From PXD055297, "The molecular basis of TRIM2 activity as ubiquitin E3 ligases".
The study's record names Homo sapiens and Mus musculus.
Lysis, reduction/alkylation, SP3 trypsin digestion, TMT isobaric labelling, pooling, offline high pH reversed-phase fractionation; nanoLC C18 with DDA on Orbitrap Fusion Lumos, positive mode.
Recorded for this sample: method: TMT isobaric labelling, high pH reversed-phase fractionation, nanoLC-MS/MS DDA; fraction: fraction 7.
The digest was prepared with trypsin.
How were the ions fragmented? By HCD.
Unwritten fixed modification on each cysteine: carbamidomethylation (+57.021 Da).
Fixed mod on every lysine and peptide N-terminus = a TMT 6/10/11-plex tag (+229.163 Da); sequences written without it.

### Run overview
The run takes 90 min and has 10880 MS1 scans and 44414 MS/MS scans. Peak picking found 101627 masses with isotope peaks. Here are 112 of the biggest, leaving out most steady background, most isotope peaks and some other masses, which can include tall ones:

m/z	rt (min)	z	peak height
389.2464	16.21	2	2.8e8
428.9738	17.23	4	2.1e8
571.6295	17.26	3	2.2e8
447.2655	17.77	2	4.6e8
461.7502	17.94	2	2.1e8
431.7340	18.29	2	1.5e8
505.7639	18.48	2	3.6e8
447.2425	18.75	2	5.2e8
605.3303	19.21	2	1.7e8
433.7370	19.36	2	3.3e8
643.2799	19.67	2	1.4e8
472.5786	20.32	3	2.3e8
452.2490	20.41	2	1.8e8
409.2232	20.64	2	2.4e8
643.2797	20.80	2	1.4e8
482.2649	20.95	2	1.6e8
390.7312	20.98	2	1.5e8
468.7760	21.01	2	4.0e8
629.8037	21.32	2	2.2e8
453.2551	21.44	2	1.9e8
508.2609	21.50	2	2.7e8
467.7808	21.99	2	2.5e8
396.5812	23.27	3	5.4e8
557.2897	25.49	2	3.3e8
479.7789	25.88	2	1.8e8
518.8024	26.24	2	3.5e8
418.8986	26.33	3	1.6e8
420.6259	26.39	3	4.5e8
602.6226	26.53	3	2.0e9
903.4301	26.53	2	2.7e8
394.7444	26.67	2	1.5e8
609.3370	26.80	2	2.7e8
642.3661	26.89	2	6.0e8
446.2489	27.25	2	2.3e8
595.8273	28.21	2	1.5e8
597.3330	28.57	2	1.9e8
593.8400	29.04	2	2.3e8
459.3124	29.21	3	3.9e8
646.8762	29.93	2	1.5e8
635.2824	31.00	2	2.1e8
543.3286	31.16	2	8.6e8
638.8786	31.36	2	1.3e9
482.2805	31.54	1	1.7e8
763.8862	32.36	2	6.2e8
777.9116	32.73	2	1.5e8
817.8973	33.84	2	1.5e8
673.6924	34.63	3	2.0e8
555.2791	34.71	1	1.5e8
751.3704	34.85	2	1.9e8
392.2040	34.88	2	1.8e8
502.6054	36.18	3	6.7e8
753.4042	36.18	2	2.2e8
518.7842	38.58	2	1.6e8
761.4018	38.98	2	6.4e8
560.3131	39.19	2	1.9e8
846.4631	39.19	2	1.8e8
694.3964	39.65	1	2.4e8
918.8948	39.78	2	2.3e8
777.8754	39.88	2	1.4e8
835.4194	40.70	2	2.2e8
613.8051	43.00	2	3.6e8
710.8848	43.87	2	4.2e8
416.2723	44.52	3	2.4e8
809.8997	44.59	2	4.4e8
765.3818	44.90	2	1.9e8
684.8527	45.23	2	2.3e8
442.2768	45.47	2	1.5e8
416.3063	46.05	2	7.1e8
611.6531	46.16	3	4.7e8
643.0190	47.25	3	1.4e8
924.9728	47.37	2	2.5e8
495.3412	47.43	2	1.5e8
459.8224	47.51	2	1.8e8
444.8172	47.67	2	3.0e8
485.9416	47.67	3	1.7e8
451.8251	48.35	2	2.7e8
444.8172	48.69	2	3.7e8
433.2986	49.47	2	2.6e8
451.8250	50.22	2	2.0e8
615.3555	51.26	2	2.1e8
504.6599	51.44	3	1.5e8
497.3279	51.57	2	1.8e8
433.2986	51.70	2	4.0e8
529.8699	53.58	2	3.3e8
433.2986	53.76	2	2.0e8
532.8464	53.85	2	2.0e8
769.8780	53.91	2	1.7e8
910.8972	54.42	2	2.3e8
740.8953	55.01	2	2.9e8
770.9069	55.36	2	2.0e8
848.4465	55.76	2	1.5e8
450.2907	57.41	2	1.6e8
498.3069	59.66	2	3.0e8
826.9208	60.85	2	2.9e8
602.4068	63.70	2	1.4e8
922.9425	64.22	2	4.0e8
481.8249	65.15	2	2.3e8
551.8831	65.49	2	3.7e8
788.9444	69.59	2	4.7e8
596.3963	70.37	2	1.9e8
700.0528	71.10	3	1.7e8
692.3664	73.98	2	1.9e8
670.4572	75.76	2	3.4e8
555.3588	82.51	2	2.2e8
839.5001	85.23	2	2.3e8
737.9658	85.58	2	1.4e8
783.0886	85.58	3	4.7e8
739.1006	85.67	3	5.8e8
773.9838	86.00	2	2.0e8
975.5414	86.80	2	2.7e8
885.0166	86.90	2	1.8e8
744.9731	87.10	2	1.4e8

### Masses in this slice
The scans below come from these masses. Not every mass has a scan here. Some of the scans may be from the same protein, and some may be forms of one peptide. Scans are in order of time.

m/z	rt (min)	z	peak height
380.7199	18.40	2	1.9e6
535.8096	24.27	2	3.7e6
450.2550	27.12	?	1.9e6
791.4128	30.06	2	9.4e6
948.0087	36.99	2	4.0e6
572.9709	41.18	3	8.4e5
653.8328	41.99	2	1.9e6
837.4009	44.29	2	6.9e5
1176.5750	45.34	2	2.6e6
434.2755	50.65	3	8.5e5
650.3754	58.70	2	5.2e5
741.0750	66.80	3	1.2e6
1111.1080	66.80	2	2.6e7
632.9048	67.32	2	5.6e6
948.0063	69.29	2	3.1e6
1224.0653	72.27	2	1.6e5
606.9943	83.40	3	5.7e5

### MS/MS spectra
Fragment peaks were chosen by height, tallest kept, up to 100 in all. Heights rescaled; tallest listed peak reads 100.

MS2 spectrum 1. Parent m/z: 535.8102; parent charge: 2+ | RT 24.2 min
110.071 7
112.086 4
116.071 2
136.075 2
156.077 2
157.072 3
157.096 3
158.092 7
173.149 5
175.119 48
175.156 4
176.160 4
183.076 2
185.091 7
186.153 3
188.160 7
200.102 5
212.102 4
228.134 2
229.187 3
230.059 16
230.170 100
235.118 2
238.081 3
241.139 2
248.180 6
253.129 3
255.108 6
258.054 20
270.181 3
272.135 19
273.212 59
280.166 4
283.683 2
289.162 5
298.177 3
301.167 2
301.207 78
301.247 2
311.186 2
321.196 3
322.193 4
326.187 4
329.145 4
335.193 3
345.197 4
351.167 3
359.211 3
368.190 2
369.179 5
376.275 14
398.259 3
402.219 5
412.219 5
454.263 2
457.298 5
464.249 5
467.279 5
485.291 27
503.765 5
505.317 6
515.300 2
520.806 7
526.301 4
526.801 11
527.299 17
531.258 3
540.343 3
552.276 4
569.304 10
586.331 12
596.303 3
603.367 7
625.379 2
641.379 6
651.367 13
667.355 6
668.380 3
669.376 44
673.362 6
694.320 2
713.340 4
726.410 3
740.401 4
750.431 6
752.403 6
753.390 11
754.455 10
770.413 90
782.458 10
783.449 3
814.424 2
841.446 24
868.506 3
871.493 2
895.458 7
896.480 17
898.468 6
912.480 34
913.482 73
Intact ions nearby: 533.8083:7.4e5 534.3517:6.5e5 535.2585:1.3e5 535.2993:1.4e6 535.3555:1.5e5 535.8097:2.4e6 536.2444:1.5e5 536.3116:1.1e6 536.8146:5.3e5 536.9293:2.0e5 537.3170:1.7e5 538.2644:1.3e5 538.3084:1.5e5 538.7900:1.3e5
Top hit: APSPSINR
Certainty: high, 99%
Runners-up: n/a
Source protein: Rab5 GDP/GTP exchange factor (Rabgef1, Q9JM13)
Ion assignments: 112.086 (immonium R-17), 157.096 (PS-28 internal), 158.092 (y1-17), 175.119 (y1), 185.091 (PS internal), 228.134 (IN internal), 230.170 (whole tag), 272.135 (y2-17), 273.212 (a1), 280.166 (PSI-18 internal), 289.162 (y2), 298.177 (PSI internal), 301.207 (b1), 369.179 (PSPS internal), 398.259 (b2), 412.219 (PSIN internal), 457.298 (a3), 467.279 (b3-18), 485.291 (b3), 526.801 (parent-18(2+)), 527.299 (parent-17(2+)), 569.304 (y5-17), 586.331 (y5), 596.303 (PSPSIN internal), 641.379 (a5), 651.367 (b5-18), 669.376 (b5), 673.362 (y6), 752.403 (y7-18), 753.390 (y7-17), 770.413 (y7), 782.458 (b6)

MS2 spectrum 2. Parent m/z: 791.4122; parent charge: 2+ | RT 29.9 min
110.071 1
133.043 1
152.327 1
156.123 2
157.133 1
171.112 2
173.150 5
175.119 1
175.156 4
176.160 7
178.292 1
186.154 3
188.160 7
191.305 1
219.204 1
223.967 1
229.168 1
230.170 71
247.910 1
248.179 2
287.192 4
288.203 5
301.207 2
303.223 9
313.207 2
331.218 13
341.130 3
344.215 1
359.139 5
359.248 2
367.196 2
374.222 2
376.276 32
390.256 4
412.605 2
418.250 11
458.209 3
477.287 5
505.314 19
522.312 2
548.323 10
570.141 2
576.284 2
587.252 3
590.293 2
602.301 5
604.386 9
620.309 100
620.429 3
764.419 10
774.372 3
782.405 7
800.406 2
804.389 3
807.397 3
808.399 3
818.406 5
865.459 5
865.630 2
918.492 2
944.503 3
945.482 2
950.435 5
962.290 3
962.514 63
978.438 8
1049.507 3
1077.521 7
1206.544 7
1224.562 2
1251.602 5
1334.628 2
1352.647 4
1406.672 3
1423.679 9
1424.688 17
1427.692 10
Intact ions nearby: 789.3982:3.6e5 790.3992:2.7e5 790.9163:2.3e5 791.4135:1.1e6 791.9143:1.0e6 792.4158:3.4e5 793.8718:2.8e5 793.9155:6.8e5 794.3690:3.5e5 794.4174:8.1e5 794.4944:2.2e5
Top hit: TSSDPTCVEK
Certainty: high, 99%
Runners-up: n/a
Source protein: Exportin-1 (Xpo1, Q6P5F9)
Ion assignments: 133.043 (immonium C(cam)), 230.170 (whole tag), 303.223 (a1), 331.218 (b1), 341.130 (PTC-18 internal), 359.139 (PTC internal), 359.248 (y1-17), 376.276 (y1), 390.256 (a2), 418.250 (b2), 458.209 (PTCV internal), 477.287 (a3), 505.314 (y2), 587.252 (PTCVE internal), 602.301 (b4-18), 604.386 (y3), 620.309 (b4), 764.419 (y4), 782.405 (parent-18(2+)), 800.406 (b6-18), 818.406 (b6), 865.459 (y5), 944.503 (y6-18), 945.482 (y6-17), 962.514 (y6), 978.438 (b7), 1206.544 (b9), 1251.602 (y9)

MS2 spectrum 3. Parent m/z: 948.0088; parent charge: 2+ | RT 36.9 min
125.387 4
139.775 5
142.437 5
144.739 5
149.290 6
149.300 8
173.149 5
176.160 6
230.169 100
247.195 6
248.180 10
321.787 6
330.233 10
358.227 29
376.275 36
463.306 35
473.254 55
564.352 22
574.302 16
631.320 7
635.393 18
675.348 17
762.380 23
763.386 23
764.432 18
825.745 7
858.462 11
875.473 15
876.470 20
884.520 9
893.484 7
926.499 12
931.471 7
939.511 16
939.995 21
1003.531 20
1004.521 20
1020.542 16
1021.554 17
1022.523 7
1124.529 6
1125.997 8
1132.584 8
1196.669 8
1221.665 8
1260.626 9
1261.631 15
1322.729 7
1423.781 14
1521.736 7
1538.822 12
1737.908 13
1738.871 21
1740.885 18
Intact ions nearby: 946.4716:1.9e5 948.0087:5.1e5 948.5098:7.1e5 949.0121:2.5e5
Top hit: QDTTSIQQEATSK
Certainty: high, 99%
Runners-up: n/a
Source protein: CMP-sialic acid transporter (Slc35a1, Q61420)
Ion assignments: 230.169 (whole tag), 330.233 (a1), 358.227 (b1), 376.275 (y1), 463.306 (y2), 473.254 (b2), 564.352 (y3), 574.302 (b3), 635.393 (y4), 675.348 (b4), 762.380 (b5), 764.432 (y5), 875.473 (b6), 1003.531 (b7), 1020.542 (y7), 1021.554 (y7 13C), 1260.626 (b9)

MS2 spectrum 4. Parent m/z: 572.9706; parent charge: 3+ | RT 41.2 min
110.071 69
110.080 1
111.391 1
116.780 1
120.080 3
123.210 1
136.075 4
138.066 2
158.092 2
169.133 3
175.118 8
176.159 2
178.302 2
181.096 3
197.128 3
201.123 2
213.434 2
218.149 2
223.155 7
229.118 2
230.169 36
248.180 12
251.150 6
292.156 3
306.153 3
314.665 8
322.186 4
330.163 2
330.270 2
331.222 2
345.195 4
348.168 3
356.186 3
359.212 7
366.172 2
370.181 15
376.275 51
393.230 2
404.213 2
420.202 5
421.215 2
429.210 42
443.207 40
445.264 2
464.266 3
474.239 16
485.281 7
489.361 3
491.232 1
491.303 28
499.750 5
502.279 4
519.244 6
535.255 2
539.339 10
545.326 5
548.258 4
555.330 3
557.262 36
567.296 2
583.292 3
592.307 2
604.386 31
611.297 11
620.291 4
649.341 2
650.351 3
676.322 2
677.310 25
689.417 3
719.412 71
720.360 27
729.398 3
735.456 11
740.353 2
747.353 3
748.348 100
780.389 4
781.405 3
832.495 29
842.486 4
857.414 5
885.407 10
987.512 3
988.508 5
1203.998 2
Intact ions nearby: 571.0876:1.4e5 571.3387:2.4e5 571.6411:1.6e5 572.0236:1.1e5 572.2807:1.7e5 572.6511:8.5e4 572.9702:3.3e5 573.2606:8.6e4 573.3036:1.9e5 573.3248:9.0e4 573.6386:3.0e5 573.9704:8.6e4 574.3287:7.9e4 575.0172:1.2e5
Top hit: ECTGAHIDIDK
Certainty: high, 99%
Runners-up: n/a
Source protein: Ankyrin repeat domain-containing protein 17 (Ankrd17, Q99NH0)
Ion assignments: 110.071 (immonium H), 201.123 (ID-28 internal), 223.155 (HI-28 internal), 229.118 (ID internal), 230.169 (whole tag), 251.150 (HI internal), 322.186 (AHI internal), 359.212 (b1), 376.275 (y1), 443.207 (b6(2+)), 485.281 (y6(2+)), 491.303 (y2), 499.750 (b7(2+)), 519.244 (b2), 548.258 (b8-18(2+)), 557.262 (b8(2+)), 567.296 (parent-17(3+)), 604.386 (y3), 620.291 (b3), 677.310 (b4), 719.412 (y4), 748.348 (b5), 832.495 (y5), 857.414 (a6), 885.407 (b6)

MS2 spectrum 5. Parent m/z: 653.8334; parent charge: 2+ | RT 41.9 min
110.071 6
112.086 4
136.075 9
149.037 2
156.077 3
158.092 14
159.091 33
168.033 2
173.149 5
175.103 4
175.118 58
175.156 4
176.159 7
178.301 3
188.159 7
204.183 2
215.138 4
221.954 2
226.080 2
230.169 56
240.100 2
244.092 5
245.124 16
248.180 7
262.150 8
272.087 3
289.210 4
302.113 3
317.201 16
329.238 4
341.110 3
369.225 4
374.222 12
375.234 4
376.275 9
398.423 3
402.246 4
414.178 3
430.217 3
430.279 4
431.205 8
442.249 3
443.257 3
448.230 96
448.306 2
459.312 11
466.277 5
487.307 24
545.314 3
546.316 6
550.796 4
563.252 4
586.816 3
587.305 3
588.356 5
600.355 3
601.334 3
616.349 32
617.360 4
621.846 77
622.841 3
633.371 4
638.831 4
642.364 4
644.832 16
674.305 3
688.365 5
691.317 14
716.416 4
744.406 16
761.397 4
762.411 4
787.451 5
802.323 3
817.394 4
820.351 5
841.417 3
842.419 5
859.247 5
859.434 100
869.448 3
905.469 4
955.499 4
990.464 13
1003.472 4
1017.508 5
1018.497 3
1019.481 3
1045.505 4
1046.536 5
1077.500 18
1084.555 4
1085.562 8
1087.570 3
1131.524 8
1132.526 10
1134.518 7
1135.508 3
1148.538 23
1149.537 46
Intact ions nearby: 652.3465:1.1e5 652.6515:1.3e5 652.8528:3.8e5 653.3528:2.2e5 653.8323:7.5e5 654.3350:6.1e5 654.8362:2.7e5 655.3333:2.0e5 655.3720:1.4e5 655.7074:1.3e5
Top hit: SGLEQDWSR
Certainty: high, 99%
Runners-up: n/a
Source protein: Ubiquitin carboxyl-terminal hydrolase 42 (Usp42, B2RQC2)
Ion assignments: 112.086 (immonium R-17), 158.092 (y1-17), 159.091 (immonium W), 175.118 (y1), 230.169 (whole tag), 244.092 (QD internal), 245.124 (y2-17), 262.150 (y2), 289.210 (a1), 302.113 (DW internal), 317.201 (b1), 374.222 (b2), 430.217 (y3-18), 431.205 (y3-17), 448.230 (y3), 459.312 (a3), 487.307 (b3), 563.252 (y4), 588.356 (a4), 616.349 (b4), 644.832 (parent-18(2+)), 691.317 (y5), 716.416 (a5), 744.406 (b5), 820.351 (y6), 841.417 (b6-18), 859.434 (b6), 990.464 (y8), 1045.505 (b7)

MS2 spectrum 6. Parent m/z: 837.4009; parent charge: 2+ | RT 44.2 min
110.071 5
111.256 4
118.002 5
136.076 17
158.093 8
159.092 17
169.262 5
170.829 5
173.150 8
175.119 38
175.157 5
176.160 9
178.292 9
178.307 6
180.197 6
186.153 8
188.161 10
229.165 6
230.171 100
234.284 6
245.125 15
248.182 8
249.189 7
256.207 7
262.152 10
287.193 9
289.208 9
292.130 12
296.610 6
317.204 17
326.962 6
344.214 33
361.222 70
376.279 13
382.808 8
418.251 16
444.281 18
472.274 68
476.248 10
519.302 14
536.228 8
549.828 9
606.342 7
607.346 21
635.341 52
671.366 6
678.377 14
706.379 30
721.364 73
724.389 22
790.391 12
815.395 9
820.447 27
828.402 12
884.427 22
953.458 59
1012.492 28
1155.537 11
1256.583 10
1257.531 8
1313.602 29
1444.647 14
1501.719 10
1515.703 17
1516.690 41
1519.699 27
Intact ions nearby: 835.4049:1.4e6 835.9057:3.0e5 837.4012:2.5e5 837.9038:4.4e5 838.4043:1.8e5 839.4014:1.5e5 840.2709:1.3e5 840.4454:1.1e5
Top hit: STTSDYQWDVSR
Certainty: high, 99%
Runners-up: n/a
Source protein: Protein LYRIC (Mtdh, Q80WJ7)
Ion assignments: 136.076 (immonium Y), 158.093 (y1-17), 159.092 (immonium W), 175.119 (y1), 230.171 (whole tag), 245.125 (y2-17), 262.152 (y2), 289.208 (a1), 317.204 (b1), 361.222 (y3), 418.251 (b2), 476.248 (y4), 519.302 (b3), 606.342 (b4), 721.364 (b5), 790.391 (y6), 828.402 (parent-18(2+)), 884.427 (b6), 953.458 (y7), 1012.492 (b7), 1155.537 (y9), 1256.583 (y10), 1313.602 (b9)

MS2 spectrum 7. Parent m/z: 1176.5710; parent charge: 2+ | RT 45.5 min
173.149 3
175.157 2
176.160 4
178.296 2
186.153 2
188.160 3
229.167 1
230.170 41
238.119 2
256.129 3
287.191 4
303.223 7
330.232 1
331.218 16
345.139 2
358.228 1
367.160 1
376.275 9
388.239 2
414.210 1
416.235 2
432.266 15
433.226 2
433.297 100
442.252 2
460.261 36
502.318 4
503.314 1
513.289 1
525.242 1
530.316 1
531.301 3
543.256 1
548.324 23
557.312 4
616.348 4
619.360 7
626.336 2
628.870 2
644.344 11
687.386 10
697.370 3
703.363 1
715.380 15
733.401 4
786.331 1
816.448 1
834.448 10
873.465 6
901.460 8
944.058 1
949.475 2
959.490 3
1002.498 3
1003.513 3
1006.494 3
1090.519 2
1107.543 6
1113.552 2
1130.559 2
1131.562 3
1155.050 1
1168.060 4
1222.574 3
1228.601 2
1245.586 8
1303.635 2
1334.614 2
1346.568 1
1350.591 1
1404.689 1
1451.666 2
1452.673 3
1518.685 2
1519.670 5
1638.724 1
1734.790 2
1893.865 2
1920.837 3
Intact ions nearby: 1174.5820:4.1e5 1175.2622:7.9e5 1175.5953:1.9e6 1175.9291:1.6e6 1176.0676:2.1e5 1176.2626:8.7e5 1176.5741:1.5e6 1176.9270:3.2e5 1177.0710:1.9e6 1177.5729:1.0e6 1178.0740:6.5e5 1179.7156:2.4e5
Top hit: TEPSAWTQDTGDTNAN(deam)GK
Certainty: high, 99%
Runners-up: n/a
Source protein: Protein LYRIC (Mtdh, Q80WJ7)
Ion assignments: 230.170 (whole tag), 238.119 (PSA-18 internal), 256.129 (PSA internal), 303.223 (a1), 331.218 (b1), 345.139 (TQD internal), 376.275 (y1), 432.266 (a2), 433.297 (y2), 442.252 (b2-18), 460.261 (b2), 530.316 (y3-18), 531.301 (y3-17), 543.256 (PSAWT internal), 548.324 (y3), 557.312 (b3), 616.348 (a4), 619.360 (y4), 626.336 (b4-18), 644.344 (b4), 687.386 (a5), 697.370 (b5-18), 715.380 (b5), 733.401 (y5), 816.448 (y6-18), 834.448 (y6), 873.465 (a6), 901.460 (b6), 949.475 (y7), 1002.498 (b7), 1006.494 (y8), 1090.519 (y9-17), 1107.543 (y9), 1113.552 (b8-17), 1130.559 (b8), 1131.562 (b8 13C), 1168.060 (parent-17(2+)), 1222.574 (y10), 1245.586 (b9), 1451.666 (y12), 1452.673 (y12 13C), 1518.685 (b12)

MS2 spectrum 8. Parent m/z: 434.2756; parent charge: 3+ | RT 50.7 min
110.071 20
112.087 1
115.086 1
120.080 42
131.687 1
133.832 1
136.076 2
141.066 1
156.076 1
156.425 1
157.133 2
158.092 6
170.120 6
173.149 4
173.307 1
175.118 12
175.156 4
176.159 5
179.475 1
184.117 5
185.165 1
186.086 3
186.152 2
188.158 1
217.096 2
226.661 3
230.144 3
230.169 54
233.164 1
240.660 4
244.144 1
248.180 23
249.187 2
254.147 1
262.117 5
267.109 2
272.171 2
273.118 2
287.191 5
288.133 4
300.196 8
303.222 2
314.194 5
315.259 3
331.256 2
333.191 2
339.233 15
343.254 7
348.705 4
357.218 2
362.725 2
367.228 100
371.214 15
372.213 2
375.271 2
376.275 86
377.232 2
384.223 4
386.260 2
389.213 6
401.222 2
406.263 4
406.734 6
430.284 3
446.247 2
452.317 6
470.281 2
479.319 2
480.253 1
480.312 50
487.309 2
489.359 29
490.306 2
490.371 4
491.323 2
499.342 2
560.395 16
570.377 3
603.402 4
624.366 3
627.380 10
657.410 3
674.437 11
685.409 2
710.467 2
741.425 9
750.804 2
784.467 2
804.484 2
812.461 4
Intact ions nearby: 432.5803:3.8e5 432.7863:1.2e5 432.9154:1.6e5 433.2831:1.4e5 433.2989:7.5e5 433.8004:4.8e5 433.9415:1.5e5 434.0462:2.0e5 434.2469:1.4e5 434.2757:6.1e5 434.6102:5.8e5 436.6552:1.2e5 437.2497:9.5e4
Top hit: HIFNAIK
Certainty: high, 99%
Runners-up: n/a
Source protein: Rab5 GDP/GTP exchange factor (Rabgef1, Q9JM13)
Ion assignments: 110.071 (immonium H), 120.080 (immonium F), 158.092 (NA-28 internal), 184.117 (b1(2+)), 186.086 (NA internal), 230.169 (whole tag), 240.660 (b2(2+)), 262.117 (FN internal), 314.194 (b3(2+)), 339.233 (a1), 367.228 (b1), 371.214 (b4(2+)), 376.275 (y1), 406.734 (b5(2+)), 452.317 (a2), 480.312 (b2), 489.359 (y2), 560.395 (y3), 627.380 (b3), 657.410 (y4-17), 674.437 (y4), 741.425 (b4), 784.467 (a5), 804.484 (y5-17), 812.461 (b5)

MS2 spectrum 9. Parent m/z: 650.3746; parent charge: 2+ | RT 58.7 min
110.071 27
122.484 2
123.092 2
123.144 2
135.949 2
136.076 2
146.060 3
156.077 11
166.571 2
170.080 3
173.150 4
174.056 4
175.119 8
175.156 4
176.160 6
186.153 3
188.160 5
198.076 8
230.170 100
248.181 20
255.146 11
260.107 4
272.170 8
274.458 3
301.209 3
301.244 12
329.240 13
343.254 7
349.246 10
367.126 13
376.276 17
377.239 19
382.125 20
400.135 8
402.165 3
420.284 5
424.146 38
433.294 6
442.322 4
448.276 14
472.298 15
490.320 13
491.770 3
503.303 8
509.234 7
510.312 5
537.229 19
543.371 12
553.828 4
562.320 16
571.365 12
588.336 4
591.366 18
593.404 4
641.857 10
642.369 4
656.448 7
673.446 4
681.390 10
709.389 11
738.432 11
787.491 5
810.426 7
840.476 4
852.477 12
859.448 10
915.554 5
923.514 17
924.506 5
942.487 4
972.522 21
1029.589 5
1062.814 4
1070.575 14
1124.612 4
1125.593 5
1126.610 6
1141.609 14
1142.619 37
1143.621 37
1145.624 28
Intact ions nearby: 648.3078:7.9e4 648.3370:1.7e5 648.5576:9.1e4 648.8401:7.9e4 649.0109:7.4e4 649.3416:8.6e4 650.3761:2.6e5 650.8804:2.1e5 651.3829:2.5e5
Top hit: FANFTGGK
Certainty: high, 99%
Runners-up: n/a
Source protein: Ubiquitin carboxyl-terminal hydrolase 42 (Usp42, B2RQC2)
Ion assignments: 230.170 (whole tag), 349.246 (a1), 376.276 (y1), 377.239 (b1), 420.284 (a2), 433.294 (y2), 448.276 (b2), 490.320 (y3), 562.320 (b3), 591.366 (y4), 641.857 (parent-17(2+)), 681.390 (a4), 709.389 (b4), 738.432 (y5), 810.426 (b5), 852.477 (y6), 923.514 (y7)

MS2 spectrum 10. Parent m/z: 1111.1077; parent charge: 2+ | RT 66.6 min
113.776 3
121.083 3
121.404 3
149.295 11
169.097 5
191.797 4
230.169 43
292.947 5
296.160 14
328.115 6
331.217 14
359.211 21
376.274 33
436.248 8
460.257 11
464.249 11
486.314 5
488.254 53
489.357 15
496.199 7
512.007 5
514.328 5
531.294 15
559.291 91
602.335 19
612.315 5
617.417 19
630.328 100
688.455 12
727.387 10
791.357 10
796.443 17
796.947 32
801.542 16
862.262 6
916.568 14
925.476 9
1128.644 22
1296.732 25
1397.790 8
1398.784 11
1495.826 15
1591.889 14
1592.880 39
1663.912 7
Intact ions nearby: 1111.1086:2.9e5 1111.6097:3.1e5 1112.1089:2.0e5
Top hit: EEAAPPTPAPDDLAQLK
Certainty: high, 99%
Runners-up: n/a
Source protein: Protein LYRIC (Mtdh, Q80WJ7)
Ion assignments: 169.097 (AP internal), 230.169 (whole tag), 296.160 (PPT internal), 328.115 (PDD internal), 331.217 (a1), 359.211 (b1), 376.274 (y1), 460.257 (a2), 464.249 (PPTPA internal), 488.254 (b2), 489.357 (y2), 496.199 (PAPDD internal), 531.294 (a3), 559.291 (b3), 602.335 (a4), 612.315 (b4-18), 617.417 (y3), 630.328 (b4), 688.455 (y4), 727.387 (b5), 796.443 (y13(2+)), 796.947 (y13(2+) 13C), 801.542 (y5), 916.568 (y6), 925.476 (b7), 1128.644 (y8), 1296.732 (y10), 1397.790 (y11), 1398.784 (y11 13C), 1591.889 (y13)

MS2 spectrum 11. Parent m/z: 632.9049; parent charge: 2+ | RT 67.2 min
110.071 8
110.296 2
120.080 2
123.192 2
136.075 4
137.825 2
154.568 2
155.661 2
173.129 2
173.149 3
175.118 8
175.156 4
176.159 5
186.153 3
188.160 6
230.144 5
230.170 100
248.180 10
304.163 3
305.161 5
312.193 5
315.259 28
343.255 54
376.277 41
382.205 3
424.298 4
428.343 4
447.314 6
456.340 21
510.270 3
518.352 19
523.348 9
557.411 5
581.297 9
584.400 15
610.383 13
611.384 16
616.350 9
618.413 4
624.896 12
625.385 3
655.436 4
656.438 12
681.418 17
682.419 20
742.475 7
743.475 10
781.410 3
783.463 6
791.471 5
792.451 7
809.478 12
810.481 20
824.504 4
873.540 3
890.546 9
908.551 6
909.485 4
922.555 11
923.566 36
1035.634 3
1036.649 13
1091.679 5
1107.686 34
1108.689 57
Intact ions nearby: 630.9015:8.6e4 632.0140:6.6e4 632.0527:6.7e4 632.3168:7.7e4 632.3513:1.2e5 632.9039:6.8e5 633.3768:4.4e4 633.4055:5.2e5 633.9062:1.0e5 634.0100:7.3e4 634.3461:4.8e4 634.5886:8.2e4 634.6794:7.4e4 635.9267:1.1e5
Top hit: LLQASFK
Certainty: high, 99%
Runners-up: n/a
Source protein: Microtubule-associated protein RP/EB family member 2 (Mapre2, Q8R001)
Ion assignments: 120.080 (immonium F), 230.170 (whole tag), 315.259 (a1), 343.255 (b1), 376.277 (y1), 428.343 (a2), 456.340 (b2), 523.348 (y2), 584.400 (b3), 610.383 (y3), 655.436 (b4), 681.418 (y4), 742.475 (b5), 791.471 (y5-18), 792.451 (y5-17), 809.478 (y5), 922.555 (y6)

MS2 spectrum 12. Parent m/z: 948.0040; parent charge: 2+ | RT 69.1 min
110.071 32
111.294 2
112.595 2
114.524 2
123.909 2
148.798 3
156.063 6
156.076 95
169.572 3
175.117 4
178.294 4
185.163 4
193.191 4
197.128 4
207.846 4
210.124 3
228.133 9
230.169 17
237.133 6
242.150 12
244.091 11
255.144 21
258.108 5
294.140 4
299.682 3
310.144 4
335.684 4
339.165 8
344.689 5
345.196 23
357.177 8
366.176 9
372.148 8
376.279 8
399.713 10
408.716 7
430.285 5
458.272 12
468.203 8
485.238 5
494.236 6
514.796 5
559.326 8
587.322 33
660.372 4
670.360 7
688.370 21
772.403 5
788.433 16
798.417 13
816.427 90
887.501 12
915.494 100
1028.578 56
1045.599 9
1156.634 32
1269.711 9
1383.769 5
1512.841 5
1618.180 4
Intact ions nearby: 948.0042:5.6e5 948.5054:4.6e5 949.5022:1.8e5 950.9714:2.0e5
Top hit: DLETQVIQLNEQVH
Certainty: high, 99%
Runners-up: n/a
Source protein: Microtubule-associated protein RP/EB family member 2 (Mapre2, Q8R001)
Ion assignments: 110.071 (immonium H), 156.076 (y1), 228.133 (QV internal), 230.169 (whole tag), 237.133 (y2-18), 242.150 (IQ internal), 244.091 (NE internal), 255.144 (y2), 258.108 (EQ internal), 339.165 (LNE-18 internal), 345.196 (b1), 357.177 (LNE internal), 366.176 (y3-17), 372.148 (NEQ internal), 430.285 (a2), 494.236 (y4-18), 559.326 (a3), 587.322 (b3), 660.372 (a4), 670.360 (b4-18), 688.370 (b4), 788.433 (a5), 798.417 (b5-18), 816.427 (b5), 887.501 (a6), 915.494 (b6), 1028.578 (b7), 1156.634 (b8), 1269.711 (b9), 1383.769 (b10)

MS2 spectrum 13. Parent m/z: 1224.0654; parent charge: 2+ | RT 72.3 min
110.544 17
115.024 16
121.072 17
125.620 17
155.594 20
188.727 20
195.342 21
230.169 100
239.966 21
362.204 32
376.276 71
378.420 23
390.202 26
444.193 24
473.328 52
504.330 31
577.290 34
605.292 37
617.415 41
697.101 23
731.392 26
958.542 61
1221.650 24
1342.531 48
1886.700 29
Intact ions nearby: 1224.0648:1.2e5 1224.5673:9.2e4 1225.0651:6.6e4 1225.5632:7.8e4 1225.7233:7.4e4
Top hit: CSQCEEGFDFPEDLQK
Certainty: fairly high, 90%
Runners-up: n/a
Source protein: Zinc finger protein 521 (Znf521, Q6KAS7)
Ion assignments: 230.169 (whole tag), 362.204 (a1), 376.276 (y1), 390.202 (b1), 504.330 (y2), 605.292 (b3), 617.415 (y3), 958.542 (y6), 1342.531 (b9)

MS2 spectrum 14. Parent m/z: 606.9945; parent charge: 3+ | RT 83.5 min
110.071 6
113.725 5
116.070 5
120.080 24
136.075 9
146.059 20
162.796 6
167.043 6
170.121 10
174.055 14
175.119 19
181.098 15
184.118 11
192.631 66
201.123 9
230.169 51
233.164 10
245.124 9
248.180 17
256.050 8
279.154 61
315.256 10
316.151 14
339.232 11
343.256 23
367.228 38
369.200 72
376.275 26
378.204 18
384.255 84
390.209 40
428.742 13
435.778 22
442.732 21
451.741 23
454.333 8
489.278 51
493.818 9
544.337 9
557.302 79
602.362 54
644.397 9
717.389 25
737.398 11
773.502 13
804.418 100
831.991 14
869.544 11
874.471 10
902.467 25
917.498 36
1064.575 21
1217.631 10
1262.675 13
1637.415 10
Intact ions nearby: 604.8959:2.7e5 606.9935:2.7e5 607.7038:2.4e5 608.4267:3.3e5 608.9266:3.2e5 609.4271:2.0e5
Top hit: HW(kyn)PTFISDIVGASR
Certainty: fairly high, 90%
Runners-up: n/a
Source protein: Exportin-1 (Xpo1, Q6P5F9)
Ion assignments: 110.071 (immonium H), 120.080 (immonium F), 175.119 (y1), 184.118 (b1(2+)), 201.123 (IS internal), 230.169 (whole tag), 245.124 (y2-17), 279.154 (b2(2+)), 316.151 (ISD internal), 339.232 (a1), 367.228 (b1), 369.200 (b4-18(2+)), 378.204 (b4(2+)), 390.209 (y4), 442.732 (b5-18(2+)), 451.741 (b5(2+)), 489.278 (y5), 557.302 (b2), 602.362 (y6), 717.389 (y7), 737.398 (b4-18), 804.418 (y8), 874.471 (a5), 902.467 (b5), 917.498 (y9), 1064.575 (y10), 1262.675 (y12)

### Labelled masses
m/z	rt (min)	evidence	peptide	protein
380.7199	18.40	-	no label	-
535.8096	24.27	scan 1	APSPSINR	Rabgef1
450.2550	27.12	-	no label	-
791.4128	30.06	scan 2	TSSDPTCVEK	Xpo1
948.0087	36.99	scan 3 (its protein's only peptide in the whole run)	QDTTSIQQEATSK	Slc35a1 (rests on one peptide)
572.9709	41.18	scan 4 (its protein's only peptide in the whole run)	ECTGAHIDIDK	Ankrd17 (rests on one peptide)
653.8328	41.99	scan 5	SGLEQDWSR	Usp42
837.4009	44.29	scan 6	STTSDYQWDVSR	Mtdh
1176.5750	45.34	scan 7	TEPSAWTQDTGDTNAN(deam)GK	Mtdh
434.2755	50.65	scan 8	HIFNAIK	Rabgef1
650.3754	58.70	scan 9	FANFTGGK	Usp42
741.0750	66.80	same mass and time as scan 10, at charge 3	EEAAPPTPAPDDLAQLK	Mtdh
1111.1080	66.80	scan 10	EEAAPPTPAPDDLAQLK	Mtdh
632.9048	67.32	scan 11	LLQASFK	Mapre2
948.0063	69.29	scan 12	DLETQVIQLNEQVH	Mapre2
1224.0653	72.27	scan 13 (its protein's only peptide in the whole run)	CSQCEEGFDFPEDLQK	Znf521 (rests on one peptide)
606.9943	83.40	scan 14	HW(kyn)PTFISDIVGASR	Xpo1

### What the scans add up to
- Scans 1 and 8: 2 peptides of Rab5 GDP/GTP exchange factor (Rabgef1, Q9JM13). These scans cover residues 122-129 and 297-303 of its 491 residues.
- Scans 2 and 14: 2 peptides of Exportin-1 (Xpo1, Q6P5F9). These scans cover residues 113-122 and 145-158 of its 1071 residues.
- Scans 5 and 9: 2 peptides of Ubiquitin carboxyl-terminal hydrolase 42 (Usp42, B2RQC2). These scans cover residues 319-326 and 1031-1039 of its 1324 residues.
- Scans 6, 7 and 10: 3 peptides of Protein LYRIC (Mtdh, Q80WJ7). These scans cover residues 90-106, 314-331 and 356-367 of its 579 residues.
- Scans 11 and 12: 2 peptides of Microtubule-associated protein RP/EB family member 2 (Mapre2, Q8R001). These scans cover residues 119-125 and 238-251 of its 326 residues.